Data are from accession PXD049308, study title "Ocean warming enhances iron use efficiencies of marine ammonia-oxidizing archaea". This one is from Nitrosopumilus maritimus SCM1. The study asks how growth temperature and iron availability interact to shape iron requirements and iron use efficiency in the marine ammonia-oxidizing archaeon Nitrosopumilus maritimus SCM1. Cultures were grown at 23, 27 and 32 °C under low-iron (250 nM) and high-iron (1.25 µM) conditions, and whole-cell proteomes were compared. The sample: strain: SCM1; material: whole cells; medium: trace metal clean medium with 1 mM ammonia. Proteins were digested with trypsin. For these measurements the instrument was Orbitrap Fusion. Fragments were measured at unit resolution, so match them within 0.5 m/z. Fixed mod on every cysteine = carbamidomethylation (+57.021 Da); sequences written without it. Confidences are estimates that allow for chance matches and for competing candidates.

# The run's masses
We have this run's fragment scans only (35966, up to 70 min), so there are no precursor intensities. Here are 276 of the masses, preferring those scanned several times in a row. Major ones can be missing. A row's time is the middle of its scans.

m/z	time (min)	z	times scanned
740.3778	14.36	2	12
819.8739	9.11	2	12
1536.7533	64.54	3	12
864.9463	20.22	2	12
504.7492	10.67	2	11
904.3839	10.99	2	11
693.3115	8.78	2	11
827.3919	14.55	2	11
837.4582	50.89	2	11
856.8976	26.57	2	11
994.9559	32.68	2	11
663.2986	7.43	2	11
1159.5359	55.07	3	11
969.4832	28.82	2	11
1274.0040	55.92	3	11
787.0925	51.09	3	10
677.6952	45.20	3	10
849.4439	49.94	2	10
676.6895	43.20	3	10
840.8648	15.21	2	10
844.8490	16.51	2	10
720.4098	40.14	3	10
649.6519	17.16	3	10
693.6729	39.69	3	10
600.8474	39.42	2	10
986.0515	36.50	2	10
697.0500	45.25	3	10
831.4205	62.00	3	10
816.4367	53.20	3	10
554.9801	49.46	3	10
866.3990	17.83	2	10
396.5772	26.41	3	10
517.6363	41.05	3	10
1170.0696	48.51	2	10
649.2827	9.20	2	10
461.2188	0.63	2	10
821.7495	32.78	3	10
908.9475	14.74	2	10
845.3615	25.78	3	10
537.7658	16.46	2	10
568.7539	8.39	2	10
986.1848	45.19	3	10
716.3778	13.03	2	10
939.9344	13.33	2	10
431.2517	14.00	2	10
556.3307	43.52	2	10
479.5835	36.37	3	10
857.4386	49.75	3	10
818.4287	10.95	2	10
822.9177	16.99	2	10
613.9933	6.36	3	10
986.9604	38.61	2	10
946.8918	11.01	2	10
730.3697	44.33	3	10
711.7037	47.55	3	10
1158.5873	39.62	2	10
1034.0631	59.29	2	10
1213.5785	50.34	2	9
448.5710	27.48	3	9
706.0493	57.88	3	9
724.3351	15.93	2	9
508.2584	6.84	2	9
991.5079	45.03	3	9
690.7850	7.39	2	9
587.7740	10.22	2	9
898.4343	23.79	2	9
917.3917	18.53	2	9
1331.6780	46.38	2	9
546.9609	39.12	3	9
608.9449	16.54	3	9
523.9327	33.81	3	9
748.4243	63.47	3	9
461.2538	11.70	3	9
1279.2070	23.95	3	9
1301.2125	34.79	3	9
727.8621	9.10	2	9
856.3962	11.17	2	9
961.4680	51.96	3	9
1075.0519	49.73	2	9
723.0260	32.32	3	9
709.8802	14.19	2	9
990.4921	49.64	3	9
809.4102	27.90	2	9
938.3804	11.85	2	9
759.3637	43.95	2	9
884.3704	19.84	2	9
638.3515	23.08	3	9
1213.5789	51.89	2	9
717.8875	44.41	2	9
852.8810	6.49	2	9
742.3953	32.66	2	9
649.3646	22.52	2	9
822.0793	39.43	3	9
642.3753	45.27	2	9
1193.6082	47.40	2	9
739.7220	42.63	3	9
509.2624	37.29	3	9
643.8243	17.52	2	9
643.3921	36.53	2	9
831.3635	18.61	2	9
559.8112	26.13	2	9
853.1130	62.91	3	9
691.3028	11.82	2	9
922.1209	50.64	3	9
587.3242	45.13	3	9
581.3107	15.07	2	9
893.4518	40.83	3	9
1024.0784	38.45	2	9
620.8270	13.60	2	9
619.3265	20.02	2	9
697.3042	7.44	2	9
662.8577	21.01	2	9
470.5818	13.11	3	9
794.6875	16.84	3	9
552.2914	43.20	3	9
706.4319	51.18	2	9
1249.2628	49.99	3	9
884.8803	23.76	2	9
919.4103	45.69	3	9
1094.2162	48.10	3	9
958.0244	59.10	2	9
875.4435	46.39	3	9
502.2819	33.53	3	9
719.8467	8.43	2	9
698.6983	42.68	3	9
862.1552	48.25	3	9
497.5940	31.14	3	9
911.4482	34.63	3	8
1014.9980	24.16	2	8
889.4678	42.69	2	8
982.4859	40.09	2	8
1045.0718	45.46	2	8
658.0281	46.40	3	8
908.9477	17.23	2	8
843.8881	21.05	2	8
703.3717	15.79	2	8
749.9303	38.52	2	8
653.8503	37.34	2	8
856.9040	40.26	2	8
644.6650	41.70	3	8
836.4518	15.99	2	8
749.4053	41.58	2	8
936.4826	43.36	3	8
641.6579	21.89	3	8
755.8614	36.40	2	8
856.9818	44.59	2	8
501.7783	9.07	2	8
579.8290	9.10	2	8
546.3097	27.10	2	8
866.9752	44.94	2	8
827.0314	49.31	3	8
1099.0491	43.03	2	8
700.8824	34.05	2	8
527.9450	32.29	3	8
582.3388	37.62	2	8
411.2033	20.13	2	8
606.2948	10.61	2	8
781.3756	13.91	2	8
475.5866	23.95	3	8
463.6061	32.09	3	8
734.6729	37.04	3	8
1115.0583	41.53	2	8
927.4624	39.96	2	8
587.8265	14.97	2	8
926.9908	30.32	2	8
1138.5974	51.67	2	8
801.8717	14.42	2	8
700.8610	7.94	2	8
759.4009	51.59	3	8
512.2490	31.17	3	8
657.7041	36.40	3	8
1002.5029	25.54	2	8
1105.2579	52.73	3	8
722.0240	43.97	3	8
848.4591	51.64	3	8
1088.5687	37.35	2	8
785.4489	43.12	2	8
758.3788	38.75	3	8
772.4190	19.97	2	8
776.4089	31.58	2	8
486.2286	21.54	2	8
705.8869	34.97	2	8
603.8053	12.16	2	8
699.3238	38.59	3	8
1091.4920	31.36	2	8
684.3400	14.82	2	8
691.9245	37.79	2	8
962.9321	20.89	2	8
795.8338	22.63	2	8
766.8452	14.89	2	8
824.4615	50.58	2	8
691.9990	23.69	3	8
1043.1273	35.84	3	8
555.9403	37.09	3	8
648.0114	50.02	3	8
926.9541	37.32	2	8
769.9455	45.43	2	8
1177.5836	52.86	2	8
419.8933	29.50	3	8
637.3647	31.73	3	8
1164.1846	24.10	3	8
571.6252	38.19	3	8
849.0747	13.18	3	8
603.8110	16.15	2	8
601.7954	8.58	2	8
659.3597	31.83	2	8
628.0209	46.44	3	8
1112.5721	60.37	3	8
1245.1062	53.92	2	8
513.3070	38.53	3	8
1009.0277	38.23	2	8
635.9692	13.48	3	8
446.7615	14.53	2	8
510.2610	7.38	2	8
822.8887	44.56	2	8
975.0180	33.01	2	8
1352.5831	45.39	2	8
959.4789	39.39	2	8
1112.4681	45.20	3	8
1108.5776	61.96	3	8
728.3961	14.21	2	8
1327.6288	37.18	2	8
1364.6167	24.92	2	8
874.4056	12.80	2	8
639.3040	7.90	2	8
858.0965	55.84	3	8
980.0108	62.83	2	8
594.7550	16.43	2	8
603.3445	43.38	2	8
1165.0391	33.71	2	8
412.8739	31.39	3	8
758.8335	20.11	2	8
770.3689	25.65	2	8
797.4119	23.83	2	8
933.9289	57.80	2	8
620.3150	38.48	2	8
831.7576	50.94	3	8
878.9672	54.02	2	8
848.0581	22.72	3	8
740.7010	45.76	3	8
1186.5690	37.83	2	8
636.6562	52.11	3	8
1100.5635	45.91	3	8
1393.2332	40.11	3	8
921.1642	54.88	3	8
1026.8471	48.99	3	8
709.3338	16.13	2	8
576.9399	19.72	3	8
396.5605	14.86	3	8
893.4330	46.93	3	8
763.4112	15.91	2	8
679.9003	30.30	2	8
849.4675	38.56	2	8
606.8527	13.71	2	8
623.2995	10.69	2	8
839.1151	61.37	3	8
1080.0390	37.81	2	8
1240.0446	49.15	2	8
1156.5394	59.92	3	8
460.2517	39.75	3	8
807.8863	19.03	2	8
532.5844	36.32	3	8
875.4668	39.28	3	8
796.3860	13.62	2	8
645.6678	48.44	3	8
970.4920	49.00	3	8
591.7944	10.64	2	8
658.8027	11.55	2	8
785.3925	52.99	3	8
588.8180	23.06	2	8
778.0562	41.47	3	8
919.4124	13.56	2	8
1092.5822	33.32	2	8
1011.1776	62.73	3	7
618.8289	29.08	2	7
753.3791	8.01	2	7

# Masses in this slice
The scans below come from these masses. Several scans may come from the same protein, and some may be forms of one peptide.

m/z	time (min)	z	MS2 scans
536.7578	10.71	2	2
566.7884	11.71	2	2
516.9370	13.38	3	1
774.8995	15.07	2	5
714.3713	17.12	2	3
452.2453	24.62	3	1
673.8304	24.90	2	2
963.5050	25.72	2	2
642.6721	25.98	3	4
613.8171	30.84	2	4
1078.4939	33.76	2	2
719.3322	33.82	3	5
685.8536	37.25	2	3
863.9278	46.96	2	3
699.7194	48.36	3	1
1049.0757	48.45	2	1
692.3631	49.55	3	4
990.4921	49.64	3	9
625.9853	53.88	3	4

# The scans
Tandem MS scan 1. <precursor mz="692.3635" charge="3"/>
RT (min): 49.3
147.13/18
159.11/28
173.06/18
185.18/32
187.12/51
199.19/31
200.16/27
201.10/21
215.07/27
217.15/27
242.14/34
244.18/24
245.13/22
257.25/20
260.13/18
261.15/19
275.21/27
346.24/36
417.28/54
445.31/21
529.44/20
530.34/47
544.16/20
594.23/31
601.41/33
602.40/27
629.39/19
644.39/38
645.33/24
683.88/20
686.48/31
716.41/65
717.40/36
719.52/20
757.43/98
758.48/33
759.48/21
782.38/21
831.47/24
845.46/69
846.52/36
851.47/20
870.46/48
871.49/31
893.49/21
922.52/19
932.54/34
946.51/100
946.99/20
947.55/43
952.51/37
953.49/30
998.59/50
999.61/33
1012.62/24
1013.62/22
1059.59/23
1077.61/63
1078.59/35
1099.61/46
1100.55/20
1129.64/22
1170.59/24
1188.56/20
Annotation:
y1 147.13
y3 275.21
y4 346.24
y5 417.28
b5 529.44
y6 530.34
y7 601.41
b6 644.39
precursor-H2O 3+ 686.48
y8 716.41
y8 13C 717.40
b7 757.43
b7 13C 758.48
y9 845.46
y9 13C 846.52
b8 870.46
b8 13C 871.49
y10 946.51
b9 998.59
b9 13C 999.61
y11 1077.61
y11 13C 1078.59
b10 1129.64
y12-NH3 1188.56
Possible peptides: {"AKTDLDILQMTEDAIAAGAK": "very high"}

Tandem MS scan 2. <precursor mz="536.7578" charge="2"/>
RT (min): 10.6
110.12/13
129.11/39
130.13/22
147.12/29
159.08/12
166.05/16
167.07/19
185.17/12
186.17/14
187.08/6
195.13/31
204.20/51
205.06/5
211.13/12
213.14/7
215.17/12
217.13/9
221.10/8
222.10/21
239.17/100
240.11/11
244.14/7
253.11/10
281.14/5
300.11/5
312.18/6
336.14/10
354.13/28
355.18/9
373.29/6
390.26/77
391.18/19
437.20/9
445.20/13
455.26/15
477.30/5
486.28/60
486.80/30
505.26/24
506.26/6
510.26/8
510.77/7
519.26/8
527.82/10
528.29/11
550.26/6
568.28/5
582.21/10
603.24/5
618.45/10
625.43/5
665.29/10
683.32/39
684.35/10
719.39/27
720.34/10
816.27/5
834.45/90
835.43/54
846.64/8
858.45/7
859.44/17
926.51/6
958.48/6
Annotation:
imm. H 110.12
y1-H2O 129.11
y1 147.12
imm. W 159.08
y2-H2O 186.17
y2 204.20
a2 211.13
b2-H2O 221.10
b2 239.17
y4-H2O 2+ 244.14
y4 2+ 253.11
b3-H2O 336.14
b3 354.13
b3 13C 355.18
y3-NH3 373.29
y3 390.26
y3 13C 391.18
b4-H2O 437.20
b4 455.26
y8-H2O 2+ 477.30
y8 2+ 486.28
y4 505.26
y4 13C 506.26
precursor-H2O 2+ 527.82
b5-H2O 550.26
b5 568.28
y5 618.45
b6-H2O 665.29
b6 683.32
b6 13C 684.35
y6 719.39
y6 13C 720.34
y7 834.45
y7 13C 835.43
b8 926.51
Possible peptides: {"THDTIDWGK": "very high"}

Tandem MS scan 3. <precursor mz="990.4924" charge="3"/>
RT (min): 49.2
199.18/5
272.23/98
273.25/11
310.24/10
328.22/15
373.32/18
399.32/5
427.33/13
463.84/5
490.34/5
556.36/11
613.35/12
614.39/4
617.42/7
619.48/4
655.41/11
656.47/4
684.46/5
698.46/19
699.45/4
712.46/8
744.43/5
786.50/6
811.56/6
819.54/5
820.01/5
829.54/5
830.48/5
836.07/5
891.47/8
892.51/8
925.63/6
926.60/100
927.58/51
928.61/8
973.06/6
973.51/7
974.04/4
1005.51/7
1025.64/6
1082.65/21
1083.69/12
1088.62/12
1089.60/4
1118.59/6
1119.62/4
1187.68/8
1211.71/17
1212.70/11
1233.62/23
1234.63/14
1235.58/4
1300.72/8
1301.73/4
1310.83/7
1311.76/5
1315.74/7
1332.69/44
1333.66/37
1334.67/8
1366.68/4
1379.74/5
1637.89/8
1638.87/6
Annotation:
y2 272.23
y8 2+ 463.84
y5 613.35
y5 13C 614.39
b10 2+ 617.42
b6 744.43
y7-H2O 811.56
y15 2+ 819.54
y7 829.54
b14 2+ 830.48
b7 891.47
y8 or y17 2+ 926.60
b17 2+ 973.06
b8 1005.51
y9 1025.64
y10 1082.65
y10 13C 1083.69
b9 1118.59
b9 13C 1119.62
y11 1211.71
y11 13C 1212.70
b10 1233.62
b10 13C 1234.63
y12 1310.83
y12 13C 1311.76
b11-NH3 1315.74
b11 1332.69
b11 13C 1333.66
y15 1637.89
y15 13C 1638.87
Possible peptides: {"YTHNDLFNLDVPTEVEGVPSEILDPR": "very high"}

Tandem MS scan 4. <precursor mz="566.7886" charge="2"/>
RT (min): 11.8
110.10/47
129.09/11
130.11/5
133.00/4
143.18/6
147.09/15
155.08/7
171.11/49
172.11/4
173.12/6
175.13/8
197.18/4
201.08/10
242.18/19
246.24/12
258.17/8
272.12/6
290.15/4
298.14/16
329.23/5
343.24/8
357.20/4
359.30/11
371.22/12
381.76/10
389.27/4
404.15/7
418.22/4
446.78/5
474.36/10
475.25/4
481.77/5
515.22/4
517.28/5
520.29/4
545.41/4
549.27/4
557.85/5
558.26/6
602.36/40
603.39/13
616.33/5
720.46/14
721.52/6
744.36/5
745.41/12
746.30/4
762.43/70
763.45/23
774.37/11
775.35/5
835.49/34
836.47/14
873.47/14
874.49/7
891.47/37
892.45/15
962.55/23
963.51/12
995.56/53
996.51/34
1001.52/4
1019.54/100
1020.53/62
Annotation:
y1-H2O 129.09
a2 143.18
y1 147.09
b2 171.11
b3 242.18
y2 246.24
a4 343.24
y3 359.30
b4 371.22
y7 2+ 381.76
y4 474.36
y4 13C 475.25
y9 2+ 481.77
y5 545.41
precursor-H2O 2+ 557.85
y6 602.36
y6 13C 603.39
y7-H2O 744.36
y7-NH3 745.41
y7 762.43
y7 13C 763.45
b8 774.37
b8 13C 775.35
y8-H2O 873.47
y8 891.47
y8 13C 892.45
y9 962.55
y9 13C 963.51
y10-H2O 1001.52
y10 1019.54
y10 13C 1020.53
Possible peptides: {"IGAECGADIVK": "very high"}

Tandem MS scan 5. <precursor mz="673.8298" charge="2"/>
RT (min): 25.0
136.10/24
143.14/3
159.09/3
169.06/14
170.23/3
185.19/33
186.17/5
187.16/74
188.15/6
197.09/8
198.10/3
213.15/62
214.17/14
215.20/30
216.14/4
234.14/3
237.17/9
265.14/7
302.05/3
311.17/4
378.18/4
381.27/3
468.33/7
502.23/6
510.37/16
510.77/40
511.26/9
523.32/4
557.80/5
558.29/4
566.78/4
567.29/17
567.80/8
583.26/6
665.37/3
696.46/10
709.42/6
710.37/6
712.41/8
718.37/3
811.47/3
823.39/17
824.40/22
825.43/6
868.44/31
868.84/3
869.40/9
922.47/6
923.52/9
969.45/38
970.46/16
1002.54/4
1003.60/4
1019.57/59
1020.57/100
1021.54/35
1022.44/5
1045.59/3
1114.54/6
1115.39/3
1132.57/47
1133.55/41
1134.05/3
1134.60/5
Annotation:
imm. Y 136.10
a2 187.16
b2-H2O 197.09
b2 215.20
y2 234.14
b3 378.18
y3 381.27
y4 468.33
y10 2+ 566.78
y5 583.26
y6 696.46
y7 811.47
y8 868.44
y9 969.45
y9 13C 970.46
y10-H2O 1114.54
y10-H2O 13C 1115.39
y10 1132.57
y10 13C 1133.55
Possible peptides: {"TLYTGDIDSFSK": "very high"}

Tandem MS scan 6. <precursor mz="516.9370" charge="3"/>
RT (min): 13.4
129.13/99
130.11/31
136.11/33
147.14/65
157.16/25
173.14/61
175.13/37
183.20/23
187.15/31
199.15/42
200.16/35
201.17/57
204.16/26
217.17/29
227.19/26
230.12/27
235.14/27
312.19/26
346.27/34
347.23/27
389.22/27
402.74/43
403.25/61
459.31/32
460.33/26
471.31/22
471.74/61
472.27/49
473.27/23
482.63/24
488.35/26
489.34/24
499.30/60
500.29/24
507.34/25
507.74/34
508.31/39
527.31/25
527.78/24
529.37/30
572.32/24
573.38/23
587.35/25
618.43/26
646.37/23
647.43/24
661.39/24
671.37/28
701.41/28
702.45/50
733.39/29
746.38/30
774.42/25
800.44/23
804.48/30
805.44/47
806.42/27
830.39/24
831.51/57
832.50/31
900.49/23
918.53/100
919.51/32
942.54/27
Annotation:
y1-H2O 129.13
y1 147.14
b2 187.15
y2 204.16
y8 2+ 403.25
a5 471.31
y10 2+ 482.63
b5 499.30
b11-H2O 2+ 507.34
y6-H2O 587.35
y7-NH3 or y15-H2O 2+ 701.41
y8 805.44
y8 13C 806.42
b9 831.51
b9 13C 832.50
Possible peptides: {"EGVVNSTGSLSVNTGK": "high"}

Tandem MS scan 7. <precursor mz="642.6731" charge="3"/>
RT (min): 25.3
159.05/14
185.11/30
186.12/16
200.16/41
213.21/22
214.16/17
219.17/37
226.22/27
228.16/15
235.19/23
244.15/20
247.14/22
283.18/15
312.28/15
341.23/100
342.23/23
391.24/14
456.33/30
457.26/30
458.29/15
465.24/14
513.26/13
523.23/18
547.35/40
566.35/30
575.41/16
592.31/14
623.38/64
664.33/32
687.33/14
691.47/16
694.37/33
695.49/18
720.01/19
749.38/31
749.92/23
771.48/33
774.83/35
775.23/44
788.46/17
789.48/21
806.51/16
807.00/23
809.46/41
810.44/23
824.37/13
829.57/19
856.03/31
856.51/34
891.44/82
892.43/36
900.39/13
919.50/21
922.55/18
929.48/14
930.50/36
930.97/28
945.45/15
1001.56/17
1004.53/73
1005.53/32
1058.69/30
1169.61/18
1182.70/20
Annotation:
y4 2+ 235.19
y2 244.15
y6 2+ 312.28
y3 341.23
b3 391.24
b5 547.35
y5 566.35
y6 623.38
y7 694.37
y7 13C 695.49
y8 809.46
y8 13C 810.44
b8 891.44
b8 13C 892.43
y9 922.55
b9 1004.53
b9 13C 1005.53
Possible peptides: {"KFDGVSQEIIDAGPKPPQ": "very high"}

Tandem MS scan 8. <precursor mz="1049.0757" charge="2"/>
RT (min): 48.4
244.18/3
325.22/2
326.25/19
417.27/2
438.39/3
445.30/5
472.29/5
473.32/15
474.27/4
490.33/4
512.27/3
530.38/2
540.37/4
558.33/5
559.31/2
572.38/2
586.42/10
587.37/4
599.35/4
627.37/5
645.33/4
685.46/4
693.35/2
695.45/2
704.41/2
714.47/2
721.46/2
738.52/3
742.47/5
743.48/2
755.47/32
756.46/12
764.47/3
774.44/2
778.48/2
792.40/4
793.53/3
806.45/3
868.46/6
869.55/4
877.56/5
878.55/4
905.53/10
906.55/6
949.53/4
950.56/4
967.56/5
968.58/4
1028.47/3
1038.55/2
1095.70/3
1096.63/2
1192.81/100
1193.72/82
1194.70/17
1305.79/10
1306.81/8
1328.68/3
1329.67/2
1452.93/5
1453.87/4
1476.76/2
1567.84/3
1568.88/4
Annotation:
y2 244.18
b4 417.27
y5 472.29
b5-H2O 512.27
b5 530.38
b6-H2O 627.37
b6 645.33
y8 755.47
y8 13C 756.46
a7 764.47
b7-H2O 774.44
b7 792.40
y9 868.46
y9 13C 869.55
a8 877.56
b8 905.53
b8 13C 906.55
y10-H2O 949.53
y10 967.56
y10 13C 968.58
y11 1038.55
y12 1095.70
y12 13C 1096.63
y13 1192.81
y13 13C 1193.72
y14 1305.79
y14 13C 1306.81
y15 1452.93
y15 13C 1453.87
y16 1567.84
Possible peptides: {"VGYPLDFIPGAVIPSVGGNPK": "very high"}

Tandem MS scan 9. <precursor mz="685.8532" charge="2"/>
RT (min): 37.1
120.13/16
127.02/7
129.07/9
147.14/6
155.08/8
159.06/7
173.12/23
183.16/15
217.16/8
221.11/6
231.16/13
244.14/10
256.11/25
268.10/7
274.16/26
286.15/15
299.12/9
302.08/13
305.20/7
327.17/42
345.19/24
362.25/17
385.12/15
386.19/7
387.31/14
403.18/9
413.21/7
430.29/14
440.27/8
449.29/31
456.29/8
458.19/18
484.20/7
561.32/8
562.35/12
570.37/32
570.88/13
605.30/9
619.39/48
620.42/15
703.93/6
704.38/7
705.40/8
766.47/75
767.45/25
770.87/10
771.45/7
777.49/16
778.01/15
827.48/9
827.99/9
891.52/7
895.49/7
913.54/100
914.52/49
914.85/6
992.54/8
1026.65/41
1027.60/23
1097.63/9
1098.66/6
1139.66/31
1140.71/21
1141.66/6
Annotation:
imm. F 120.13
y1-H2O 129.07
y1 147.14
b2-H2O 155.08
b2 173.12
b3-H2O 256.11
b3 274.16
y3 305.20
b4-H2O 327.17
b4 345.19
y4 362.25
a5 430.29
b5-H2O 440.27
y5 449.29
b5 458.19
y6 562.35
b6 605.30
y7 619.39
y7 13C 620.42
y8 766.47
y8 13C 767.45
y9-H2O 895.49
y9 913.54
y9 13C 914.52
y10 1026.65
y10 13C 1027.60
y11 1097.63
y11 13C 1098.66
a12 1139.66
Possible peptides: {"GDTALFFGLSGTGK": "very high"}

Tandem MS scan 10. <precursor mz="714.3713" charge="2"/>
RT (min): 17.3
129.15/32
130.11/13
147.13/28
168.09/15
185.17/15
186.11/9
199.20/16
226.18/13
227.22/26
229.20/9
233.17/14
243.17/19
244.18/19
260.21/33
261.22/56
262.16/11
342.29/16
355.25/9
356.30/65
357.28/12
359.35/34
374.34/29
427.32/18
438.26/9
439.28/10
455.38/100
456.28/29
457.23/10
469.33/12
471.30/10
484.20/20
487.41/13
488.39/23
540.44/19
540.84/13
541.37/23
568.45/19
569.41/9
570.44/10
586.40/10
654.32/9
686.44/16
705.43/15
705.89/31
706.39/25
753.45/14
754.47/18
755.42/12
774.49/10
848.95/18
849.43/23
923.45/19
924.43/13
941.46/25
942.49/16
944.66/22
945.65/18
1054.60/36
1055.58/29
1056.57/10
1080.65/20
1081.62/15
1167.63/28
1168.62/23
Annotation:
y1-H2O 129.15
y1 147.13
y2-H2O 243.17
y2-NH3 244.18
y2 261.22
y3-H2O 356.30
y3 374.34
y4-H2O 469.33
b4 484.20
y4 487.41
b5 or y10 2+ 541.37
y5-H2O 568.45
y5 586.40
b6 654.32
precursor-H2O 2+ 705.43
y7 774.49
b9-H2O 923.45
b9-H2O 13C 924.43
b9 941.46
b9 13C 942.49
y9 944.66
b10 1054.60
b10 13C 1055.58
b11 1167.63
b11 13C 1168.62
Possible peptides: {"CEGHGLTSVIINK": "very high"}

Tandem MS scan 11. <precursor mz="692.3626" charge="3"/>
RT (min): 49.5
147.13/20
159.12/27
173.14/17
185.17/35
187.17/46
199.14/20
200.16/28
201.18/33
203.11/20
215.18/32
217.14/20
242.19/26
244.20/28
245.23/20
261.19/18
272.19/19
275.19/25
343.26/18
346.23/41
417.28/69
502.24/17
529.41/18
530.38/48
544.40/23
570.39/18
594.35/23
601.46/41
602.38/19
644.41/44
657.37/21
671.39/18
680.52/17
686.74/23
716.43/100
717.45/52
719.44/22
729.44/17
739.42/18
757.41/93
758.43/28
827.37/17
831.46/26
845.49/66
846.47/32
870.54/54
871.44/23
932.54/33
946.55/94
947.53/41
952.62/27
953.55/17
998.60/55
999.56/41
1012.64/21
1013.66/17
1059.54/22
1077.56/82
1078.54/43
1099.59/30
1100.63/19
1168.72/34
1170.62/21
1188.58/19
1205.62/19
The same precursor as scan 1 and at about the same time. Shared peaks include that scan's y4, y5, y6, y7, y8, y9, y10 and y11.
Annotation:
y1 147.13
b2 200.16
y3 275.19
y4 346.23
y5 417.28
b5 529.41
y6 530.38
y12-H2O 2+ 594.35
y7 601.46
y7 13C 602.38
b6 644.41
b12-H2O 2+ 671.39
b12 2+ 680.52
precursor-H2O 3+ 686.74
y8 716.43
y8 13C 717.45
b7-H2O 739.42
b7 757.41
b7 13C 758.43
y9-H2O 827.37
y9 845.49
y9 13C 846.47
b8 870.54
b8 13C 871.44
y10 946.55
y10 13C 947.53
b9 998.60
b9 13C 999.56
y11-H2O 1059.54
y11 1077.56
y11 13C 1078.54
y12-NH3 1188.58
y12 1205.62
Possible peptides: {"AKTDLDILQMTEDAIAAGAK": "very high"}

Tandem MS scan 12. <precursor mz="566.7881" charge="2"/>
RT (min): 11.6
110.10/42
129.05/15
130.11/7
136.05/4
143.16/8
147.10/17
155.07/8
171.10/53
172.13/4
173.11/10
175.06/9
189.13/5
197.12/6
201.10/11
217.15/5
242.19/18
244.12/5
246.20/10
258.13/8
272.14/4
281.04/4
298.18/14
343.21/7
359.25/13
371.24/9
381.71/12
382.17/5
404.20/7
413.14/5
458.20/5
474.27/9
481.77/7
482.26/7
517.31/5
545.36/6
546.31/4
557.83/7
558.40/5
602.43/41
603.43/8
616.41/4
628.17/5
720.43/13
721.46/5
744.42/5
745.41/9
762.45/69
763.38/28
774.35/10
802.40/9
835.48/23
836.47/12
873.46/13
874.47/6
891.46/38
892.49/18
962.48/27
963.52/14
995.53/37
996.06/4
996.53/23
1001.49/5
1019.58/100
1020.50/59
The same precursor as scan 4 and at about the same time. Shared peaks include that scan's y5, y6, y7, y7 2+, y8, y9, y9 2+ and y10.
Annotation:
y1-H2O 129.05
a2 143.16
y1 147.10
b2 171.10
b3 242.19
y2 246.20
a4 343.21
y3 359.25
b4 371.24
y7 2+ 381.71
y4 474.27
y9 2+ 481.77
y5 545.36
precursor-H2O 2+ 557.83
y6 602.43
y6 13C 603.43
y7-H2O 744.42
y7-NH3 745.41
y7 762.45
y7 13C 763.38
b8 774.35
y8-H2O 873.46
y8 891.46
y8 13C 892.49
y9 962.48
y9 13C 963.52
y10-H2O 1001.49
y10 1019.58
y10 13C 1020.50
Possible peptides: {"IGAECGADIVK": "very high"}

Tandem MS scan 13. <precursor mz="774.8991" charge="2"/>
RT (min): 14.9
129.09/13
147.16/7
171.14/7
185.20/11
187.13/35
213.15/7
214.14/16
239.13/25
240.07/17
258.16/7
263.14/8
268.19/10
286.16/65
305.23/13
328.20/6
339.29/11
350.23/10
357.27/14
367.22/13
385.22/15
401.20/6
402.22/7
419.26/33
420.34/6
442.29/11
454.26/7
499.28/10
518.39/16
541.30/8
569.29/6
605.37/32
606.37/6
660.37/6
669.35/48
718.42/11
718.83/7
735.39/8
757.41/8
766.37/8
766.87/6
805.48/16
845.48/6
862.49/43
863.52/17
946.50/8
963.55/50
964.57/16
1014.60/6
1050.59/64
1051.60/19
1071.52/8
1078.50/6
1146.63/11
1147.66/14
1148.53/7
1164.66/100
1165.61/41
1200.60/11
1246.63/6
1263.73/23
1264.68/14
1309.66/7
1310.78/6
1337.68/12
Same neutral mass as scan 6, in a different charge state, but 2 min later. Shared peaks include scan 6's b2, b5, y1 and y8.
Annotation:
y1-H2O 129.09
y1 147.16
b2 187.13
a3 258.16
b3-H2O 268.19
b3 286.16
y3 305.23
a4 357.27
b4-H2O 367.22
b4 385.22
y4-H2O 401.20
y4-NH3 402.22
y4 419.26
y4 13C 420.34
b5 499.28
y5 518.39
b6-NH3 569.29
y6 605.37
y6 13C 606.37
b7-H2O 669.35
y7 718.42
y8 805.48
y9-NH3 845.48
y9 862.49
y9 13C 863.52
y10-NH3 946.50
y10 963.55
y10 13C 964.57
b11-NH3 1014.60
y11 1050.59
y11 13C 1051.60
y12-H2O 1146.63
y12-NH3 1147.66
y12-NH3 13C 1148.53
y12 1164.66
y12 13C 1165.61
y13-NH3 1246.63
y13 1263.73
y13 13C 1264.68
Possible peptides: {"EGVVNSTGSLSVNTGK": "very high"}

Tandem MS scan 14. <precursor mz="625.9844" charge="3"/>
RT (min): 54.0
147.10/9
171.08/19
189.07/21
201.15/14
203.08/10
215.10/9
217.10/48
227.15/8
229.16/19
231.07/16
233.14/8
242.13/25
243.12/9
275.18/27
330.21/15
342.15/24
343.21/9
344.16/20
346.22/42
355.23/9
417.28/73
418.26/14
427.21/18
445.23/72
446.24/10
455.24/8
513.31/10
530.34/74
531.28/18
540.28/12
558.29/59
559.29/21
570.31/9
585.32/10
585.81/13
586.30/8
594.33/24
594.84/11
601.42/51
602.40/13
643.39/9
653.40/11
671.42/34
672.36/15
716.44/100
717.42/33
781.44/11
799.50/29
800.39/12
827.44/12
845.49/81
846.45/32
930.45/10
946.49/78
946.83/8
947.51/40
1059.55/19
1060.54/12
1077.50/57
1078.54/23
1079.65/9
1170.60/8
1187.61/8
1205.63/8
Relative to scan 11, this peptide measures about 199.13 Da lighter. The peaks in common include scan 11's y5, y6, y7, y8, y9, y10, y11 and y12. Shifted by that mass: that scan's b5 to 330.21 (b3 here), b6 to 445.23 (b4 here), b7 to 558.29 (b5 here), b8 to 671.42 (b6 here), b9 to 799.50 (b7 here).
Annotation:
y1 147.10
a2 189.07
y2-NH3 201.15
b2 217.10
y3 275.18
b3 330.21
y4 346.22
y5 417.28
y5 13C 418.26
b4-H2O 427.21
b4 445.23
b4 13C 446.24
y6-NH3 513.31
y6 530.34
y6 13C 531.28
b5-H2O 540.28
b5 558.29
b5 13C 559.29
y12-H2O 2+ 594.33
y7 601.42
y7 13C 602.40
a6 643.39
b6-H2O 653.40
b6 671.42
b6 13C 672.36
y8 716.44
y8 13C 717.42
b7-H2O 781.44
b7 799.50
b7 13C 800.39
y9-H2O 827.44
y9 845.49
y9 13C 846.45
b8 930.45
y10 946.49
y11-H2O 1059.55
y11-H2O 13C 1060.54
y11 1077.50
y11 13C 1078.54
y12-H2O 1187.61
y12 1205.63
Possible peptides: {"TDLDILQMTEDAIAAGAK": "very high"}

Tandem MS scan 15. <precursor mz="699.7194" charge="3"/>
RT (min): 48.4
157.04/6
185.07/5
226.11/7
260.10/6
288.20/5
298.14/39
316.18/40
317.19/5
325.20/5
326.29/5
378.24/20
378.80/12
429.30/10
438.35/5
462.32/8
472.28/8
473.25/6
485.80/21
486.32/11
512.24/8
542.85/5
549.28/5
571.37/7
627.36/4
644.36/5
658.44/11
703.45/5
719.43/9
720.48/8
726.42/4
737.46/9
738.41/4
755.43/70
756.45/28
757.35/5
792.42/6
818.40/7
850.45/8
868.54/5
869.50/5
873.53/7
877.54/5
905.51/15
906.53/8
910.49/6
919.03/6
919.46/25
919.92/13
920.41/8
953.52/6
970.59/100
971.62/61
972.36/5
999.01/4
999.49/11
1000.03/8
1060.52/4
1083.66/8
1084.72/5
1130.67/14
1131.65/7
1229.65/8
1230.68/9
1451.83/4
Same neutral mass as scan 8, at another charge and at about the same time. Shared peaks include that scan's b7, b8, y5, y8 and y9.
Annotation:
b2 157.04
y2-H2O 226.11
y8 2+ 378.24
y5 472.28
b5-H2O 512.24
y6 571.37
b6-H2O 627.36
y14-H2O 2+ 644.36
y7 658.44
y8-H2O 737.46
y8 755.43
y8 13C 756.45
b7 792.42
y9-H2O 850.45
y9 868.54
a8 877.54
b8 905.51
b8 13C 906.53
y19 2+ 970.59
y20 2+ 999.49
b11 1130.67
b11 13C 1131.65
b12 1229.65
Possible peptides: {"VGYPLDFIPGAVIPSVGGNPK": "very high"}

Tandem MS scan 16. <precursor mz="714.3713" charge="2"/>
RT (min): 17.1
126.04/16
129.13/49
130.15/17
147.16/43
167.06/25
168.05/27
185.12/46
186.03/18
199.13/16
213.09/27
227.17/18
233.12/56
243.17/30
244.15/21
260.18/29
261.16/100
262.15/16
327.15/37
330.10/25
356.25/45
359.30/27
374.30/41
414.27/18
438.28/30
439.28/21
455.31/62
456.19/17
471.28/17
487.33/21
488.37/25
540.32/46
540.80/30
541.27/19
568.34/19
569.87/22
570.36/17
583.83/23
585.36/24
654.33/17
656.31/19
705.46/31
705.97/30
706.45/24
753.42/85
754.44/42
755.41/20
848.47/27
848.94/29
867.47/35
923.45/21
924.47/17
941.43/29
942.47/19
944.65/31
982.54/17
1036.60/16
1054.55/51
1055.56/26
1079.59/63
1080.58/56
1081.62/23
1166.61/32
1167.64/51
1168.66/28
Same precursor as scan 10 and at about the same time. Recurring here: that scan's b9, b10, b11, y1, y2, y3, y4 and y9.
Annotation:
y1-H2O 129.13
y1 147.16
y2-H2O 243.17
y2 261.16
y3-H2O 356.25
y3 374.30
b9 2+ 471.28
y4 487.33
b5 541.27
y5-H2O 568.34
y11 2+ 569.87
b6 654.33
precursor-H2O 2+ 705.46
b9-H2O 923.45
b9 941.43
b9 13C 942.47
y9 944.65
b10-H2O 1036.60
b10 1054.55
b10 13C 1055.56
b11 1167.64
b11 13C 1168.66
Possible peptides: {"CEGHGLTSVIINK": "very high"}

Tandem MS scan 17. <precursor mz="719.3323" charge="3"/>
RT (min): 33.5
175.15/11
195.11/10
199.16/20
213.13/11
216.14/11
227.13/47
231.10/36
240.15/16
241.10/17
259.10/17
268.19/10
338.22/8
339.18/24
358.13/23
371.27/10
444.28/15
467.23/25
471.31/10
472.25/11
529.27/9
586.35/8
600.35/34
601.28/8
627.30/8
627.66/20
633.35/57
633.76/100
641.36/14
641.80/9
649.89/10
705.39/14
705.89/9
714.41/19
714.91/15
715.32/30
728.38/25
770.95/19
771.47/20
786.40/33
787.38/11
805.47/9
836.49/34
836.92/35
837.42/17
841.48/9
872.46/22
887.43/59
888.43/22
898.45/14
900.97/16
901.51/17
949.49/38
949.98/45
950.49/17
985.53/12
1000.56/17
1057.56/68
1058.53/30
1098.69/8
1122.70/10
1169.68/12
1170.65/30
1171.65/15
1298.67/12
Annotation:
y1 175.15
a2 231.10
b2-H2O 241.10
b2 259.10
b3-H2O 338.22
y7 2+ 444.28
b4-H2O 467.23
y3 472.25
y9 2+ 529.27
y4 600.35
y4 13C 601.28
y16 3+ 633.76
y11 2+ 649.89
y12-H2O 2+ 705.39
y12 2+ 714.41
y5 715.32
y13 2+ 770.95
y6 786.40
y6 13C 787.38
y14 2+ 836.49
y7 887.43
y7 13C 888.43
y15 2+ 900.97
y16 2+ 949.49
y8 1000.56
y9 1057.56
y9 13C 1058.53
y10 1170.65
y10 13C 1171.65
y11 1298.67
Possible peptides: {"EEPEMLEQLGLTADQCHR": "very high"}

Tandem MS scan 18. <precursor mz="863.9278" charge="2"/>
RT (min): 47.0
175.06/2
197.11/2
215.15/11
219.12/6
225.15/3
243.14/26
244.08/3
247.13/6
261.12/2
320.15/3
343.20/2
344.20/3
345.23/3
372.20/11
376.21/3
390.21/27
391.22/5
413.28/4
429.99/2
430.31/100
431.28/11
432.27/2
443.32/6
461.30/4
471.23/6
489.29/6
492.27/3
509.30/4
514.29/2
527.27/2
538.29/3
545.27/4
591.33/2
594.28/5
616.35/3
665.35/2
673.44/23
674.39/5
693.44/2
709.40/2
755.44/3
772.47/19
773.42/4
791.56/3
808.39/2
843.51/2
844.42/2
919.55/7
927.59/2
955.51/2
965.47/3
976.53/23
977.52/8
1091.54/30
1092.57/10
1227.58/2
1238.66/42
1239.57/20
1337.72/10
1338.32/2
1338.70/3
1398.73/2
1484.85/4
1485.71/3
Annotation:
y1 175.06
a2 215.15
b2-H2O 225.15
b2 243.14
b3-H2O 372.20
b3 390.21
b3 13C 391.22
y4-NH3 413.28
y4 430.31
y4 13C 431.28
a4 461.30
b4-H2O 471.23
b4 489.29
y5-H2O 527.27
y5 545.27
y6 616.35
y7 673.44
y7 13C 674.39
y8-NH3 755.44
y8 772.47
y8 13C 773.42
b7 808.39
y9 919.55
a8 927.59
b8 955.51
y10 976.53
y10 13C 977.52
y11 1091.54
y11 13C 1092.57
y12 1238.66
y12 13C 1239.57
y13 1337.72
y14 1484.85
y14 13C 1485.71
Possible peptides: {"ELFVFDGFVGADPGTR": "very high"}

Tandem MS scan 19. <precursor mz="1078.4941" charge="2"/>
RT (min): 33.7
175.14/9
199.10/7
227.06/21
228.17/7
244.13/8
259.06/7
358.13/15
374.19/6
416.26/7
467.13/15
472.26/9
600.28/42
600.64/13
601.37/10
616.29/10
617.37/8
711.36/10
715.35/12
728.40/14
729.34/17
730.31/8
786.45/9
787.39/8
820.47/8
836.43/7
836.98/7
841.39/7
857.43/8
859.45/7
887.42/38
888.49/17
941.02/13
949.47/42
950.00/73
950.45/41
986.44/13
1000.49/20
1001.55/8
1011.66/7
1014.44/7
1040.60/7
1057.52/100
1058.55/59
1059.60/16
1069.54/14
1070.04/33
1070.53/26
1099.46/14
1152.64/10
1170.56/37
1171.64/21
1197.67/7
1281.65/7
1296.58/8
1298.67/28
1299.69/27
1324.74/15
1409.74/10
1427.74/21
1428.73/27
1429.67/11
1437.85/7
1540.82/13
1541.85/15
The same neutral mass as scan 17, at another charge and at about the same time. The peaks in common include that scan's y6, y7, y8, y9, y10, y11, y14 2+ and y16 2+.
Annotation:
y1 175.14
b2 259.06
b4-H2O 467.13
y3 472.26
y4 600.28
b5 616.29
b6-H2O 711.36
y5 715.35
b6 729.34
b6 13C 730.31
y6 786.45
y14 2+ 836.43
b7-NH3 841.39
y7 887.42
y7 13C 888.49
y16 2+ 949.47
b8 986.44
y8 1000.49
y8 13C 1001.55
y9-NH3 1040.60
y9 1057.52
y9 13C 1058.55
precursor-H2O 2+ 1069.54
b9 1099.46
y10-H2O 1152.64
y10 1170.56
y10 13C 1171.64
y11-NH3 1281.65
y11 1298.67
y11 13C 1299.69
y12-H2O 1409.74
y12 1427.74
y13 1540.82
y13 13C 1541.85
Possible peptides: {"EEPEMLEQLGLTADQCHR": "very high"}

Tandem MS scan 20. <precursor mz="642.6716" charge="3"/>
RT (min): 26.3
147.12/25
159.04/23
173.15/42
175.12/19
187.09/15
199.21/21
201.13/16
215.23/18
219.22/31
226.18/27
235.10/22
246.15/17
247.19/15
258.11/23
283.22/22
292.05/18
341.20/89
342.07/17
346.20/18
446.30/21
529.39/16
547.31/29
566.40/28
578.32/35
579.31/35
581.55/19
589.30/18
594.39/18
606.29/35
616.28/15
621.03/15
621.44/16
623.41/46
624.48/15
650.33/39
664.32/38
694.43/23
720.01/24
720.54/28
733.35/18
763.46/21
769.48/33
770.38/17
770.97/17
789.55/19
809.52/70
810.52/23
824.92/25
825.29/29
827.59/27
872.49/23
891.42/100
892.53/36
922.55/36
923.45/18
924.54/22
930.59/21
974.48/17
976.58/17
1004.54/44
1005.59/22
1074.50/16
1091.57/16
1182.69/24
Same precursor as scan 7. The peaks in common include scan 7's b8, b9, y3, y5, y6, y7, y8 and y9.
Annotation:
y1 147.12
y2-H2O 226.18
b2-H2O 258.11
y3 341.20
b8 2+ 446.30
b5-H2O or b15 3+ 529.39
b5 547.31
y5 566.40
y6 623.41
y6 13C 624.48
y7 694.43
b14-H2O 2+ 720.54
y8 809.52
y8 13C 810.52
b8 891.42
b8 13C 892.53
y9 922.55
y9 13C 923.45
b9 1004.54
b9 13C 1005.59
Possible peptides: {"KFDGVSQEIIDAGPKPPQ": "very high"}

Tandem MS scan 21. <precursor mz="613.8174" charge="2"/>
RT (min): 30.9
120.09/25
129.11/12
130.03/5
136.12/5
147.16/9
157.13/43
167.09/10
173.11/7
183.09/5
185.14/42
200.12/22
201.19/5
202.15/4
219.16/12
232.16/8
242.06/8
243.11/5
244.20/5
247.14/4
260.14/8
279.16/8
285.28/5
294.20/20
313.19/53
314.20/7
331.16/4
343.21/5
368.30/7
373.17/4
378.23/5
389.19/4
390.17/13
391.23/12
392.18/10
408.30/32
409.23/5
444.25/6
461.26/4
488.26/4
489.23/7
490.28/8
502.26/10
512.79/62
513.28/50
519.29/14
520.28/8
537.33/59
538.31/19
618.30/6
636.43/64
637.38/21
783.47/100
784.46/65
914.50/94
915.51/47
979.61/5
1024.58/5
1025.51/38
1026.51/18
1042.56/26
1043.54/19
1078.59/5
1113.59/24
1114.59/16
Annotation:
imm. F 120.09
y1-H2O 129.11
y1 147.16
a2 157.13
b2-H2O 167.09
b2 185.14
a3 285.28
y2 294.20
b3 313.19
y3-H2O 390.17
y3 408.30
y3 13C 409.23
b4 444.25
y4-H2O 519.29
y4 537.33
y4 13C 538.31
y5-H2O 618.30
y5 636.43
y5 13C 637.38
y6 783.47
y6 13C 784.46
y7 914.50
y7 13C 915.51
y8-H2O 1024.58
y8-NH3 1025.51
y8-NH3 13C 1026.51
y8 1042.56
y8 13C 1043.54
y9 1113.59
y9 13C 1114.59
Possible peptides: {"LAQMFVENFK": "very high"}

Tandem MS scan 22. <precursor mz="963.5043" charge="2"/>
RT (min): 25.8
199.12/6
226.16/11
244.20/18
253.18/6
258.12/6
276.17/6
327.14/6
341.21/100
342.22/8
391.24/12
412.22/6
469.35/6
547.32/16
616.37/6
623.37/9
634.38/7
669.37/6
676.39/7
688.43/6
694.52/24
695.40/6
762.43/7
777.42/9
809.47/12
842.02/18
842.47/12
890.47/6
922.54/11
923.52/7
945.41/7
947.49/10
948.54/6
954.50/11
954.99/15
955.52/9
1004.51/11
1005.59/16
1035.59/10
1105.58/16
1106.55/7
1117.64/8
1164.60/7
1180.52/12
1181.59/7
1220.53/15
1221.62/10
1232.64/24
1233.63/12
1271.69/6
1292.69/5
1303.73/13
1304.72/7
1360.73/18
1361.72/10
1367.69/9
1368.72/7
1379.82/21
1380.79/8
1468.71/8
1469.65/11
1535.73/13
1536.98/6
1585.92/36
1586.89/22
Same neutral mass as scan 20, in a different charge state and at about the same time. Shared peaks include that scan's b5, b9, y3, y6, y7, y8 and y9.
Annotation:
y2-H2O 226.16
y2 244.20
b2-H2O 258.12
b2 276.17
y3 341.21
b3 391.24
y4 469.35
b5 547.32
b6-H2O 616.37
y6 623.37
b6 634.38
y7-H2O 676.39
y7 694.52
y7 13C 695.40
b7 762.43
y8 809.47
b16 2+ 842.02
y9 922.54
y9 13C 923.52
precursor-H2O 2+ 954.50
b9 1004.51
y10 1035.59
b10 1117.64
y11 1164.60
b11 1232.64
b11 13C 1233.63
y12 1292.69
b12 1303.73
b12 13C 1304.72
b13 1360.73
y13 1379.82
y13 13C 1380.79
y15 1535.73
b15 1585.92
b15 13C 1586.89
Possible peptides: {"KFDGVSQEIIDAGPKPPQ": "very high"}

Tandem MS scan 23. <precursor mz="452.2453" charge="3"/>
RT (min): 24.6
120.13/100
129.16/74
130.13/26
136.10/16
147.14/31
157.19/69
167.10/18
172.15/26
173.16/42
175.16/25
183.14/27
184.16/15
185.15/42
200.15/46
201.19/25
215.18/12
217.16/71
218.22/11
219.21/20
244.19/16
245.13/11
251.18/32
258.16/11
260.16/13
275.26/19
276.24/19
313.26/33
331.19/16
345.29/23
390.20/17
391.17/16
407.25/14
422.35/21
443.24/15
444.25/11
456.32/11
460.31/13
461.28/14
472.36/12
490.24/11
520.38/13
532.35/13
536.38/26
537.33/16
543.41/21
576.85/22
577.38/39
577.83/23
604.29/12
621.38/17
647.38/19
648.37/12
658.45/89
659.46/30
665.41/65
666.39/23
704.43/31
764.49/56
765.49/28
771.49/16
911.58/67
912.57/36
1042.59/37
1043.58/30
Relative to scan 21, the neutral mass is about 128.09 Da heavier. The peaks in common include scan 21's b2, b3 and y1. Moved by the same mass: scan 21's y2 to 422.35 (y3 here), y3 to 536.38 (y4 here), y4 to 665.41 (y5 here), y5 to 764.49 (y6 here), y6 to 911.58 (y7 here).
Annotation:
imm. F 120.13
y1-H2O 129.16
y1 147.14
a2 157.19
b2-H2O 167.10
b2 185.15
y2 275.26
b3 313.26
y3 422.35
y7 2+ 456.32
y4 536.38
y10 2+ 621.38
y5-H2O 647.38
y5 665.41
y5 13C 666.39
y6 764.49
y6 13C 765.49
y7 911.58
y7 13C 912.57
y8 1042.59
y8 13C 1043.58
Possible peptides: {"LAQMFVENFKK": "very high"}

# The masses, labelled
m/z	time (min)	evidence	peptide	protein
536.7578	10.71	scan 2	THDTIDWGK	pckA
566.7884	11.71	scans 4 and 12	IGAECGADIVK	aroA'
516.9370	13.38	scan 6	EGVVNSTGSLSVNTGK	pckA
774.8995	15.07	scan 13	EGVVNSTGSLSVNTGK	pckA
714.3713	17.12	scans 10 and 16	CEGHGLTSVIINK	aroA'
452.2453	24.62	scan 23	LAQMFVENFKK	pckA
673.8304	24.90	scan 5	TLYTGDIDSFSK	aroA'
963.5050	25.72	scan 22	KFDGVSQEIIDAGPKPPQ	pckA
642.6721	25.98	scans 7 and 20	KFDGVSQEIIDAGPKPPQ	pckA
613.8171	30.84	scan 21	LAQMFVENFK	pckA
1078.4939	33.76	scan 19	EEPEMLEQLGLTADQCHR	aroA'
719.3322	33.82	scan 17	EEPEMLEQLGLTADQCHR	aroA'
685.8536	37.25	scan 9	GDTALFFGLSGTGK	pckA
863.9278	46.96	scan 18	ELFVFDGFVGADPGTR	pckA
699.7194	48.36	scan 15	VGYPLDFIPGAVIPSVGGNPK	pckA
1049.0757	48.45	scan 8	VGYPLDFIPGAVIPSVGGNPK	pckA
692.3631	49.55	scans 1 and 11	AKTDLDILQMTEDAIAAGAK	aroA'
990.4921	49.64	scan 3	YTHNDLFNLDVPTEVEGVPSEILDPR	pckA
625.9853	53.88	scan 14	TDLDILQMTEDAIAAGAK	aroA'

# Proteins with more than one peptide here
- Scans 1, 4, 5, 10, 11, 12, 14, 16, 17 and 19: 6 peptides of 2-amino-3,7-dideoxy-D-threo-hept-6-ulosonate synthase (aroA', A9A236). These scans cover residues 45-57, 115-132, 163-185 and 202-221 of its 260 residues.
- Scans 2, 3, 6, 7, 8, 9, 13, 15, 18, 20, 21, 22 and 23: 9 peptides of Phosphoenolpyruvate carboxykinase (ATP) (pckA, A9A589). These scans cover residues 10-25, 42-50, 75-90, 198-211, 290-310, 431-456 and 472-499 of its 499 residues.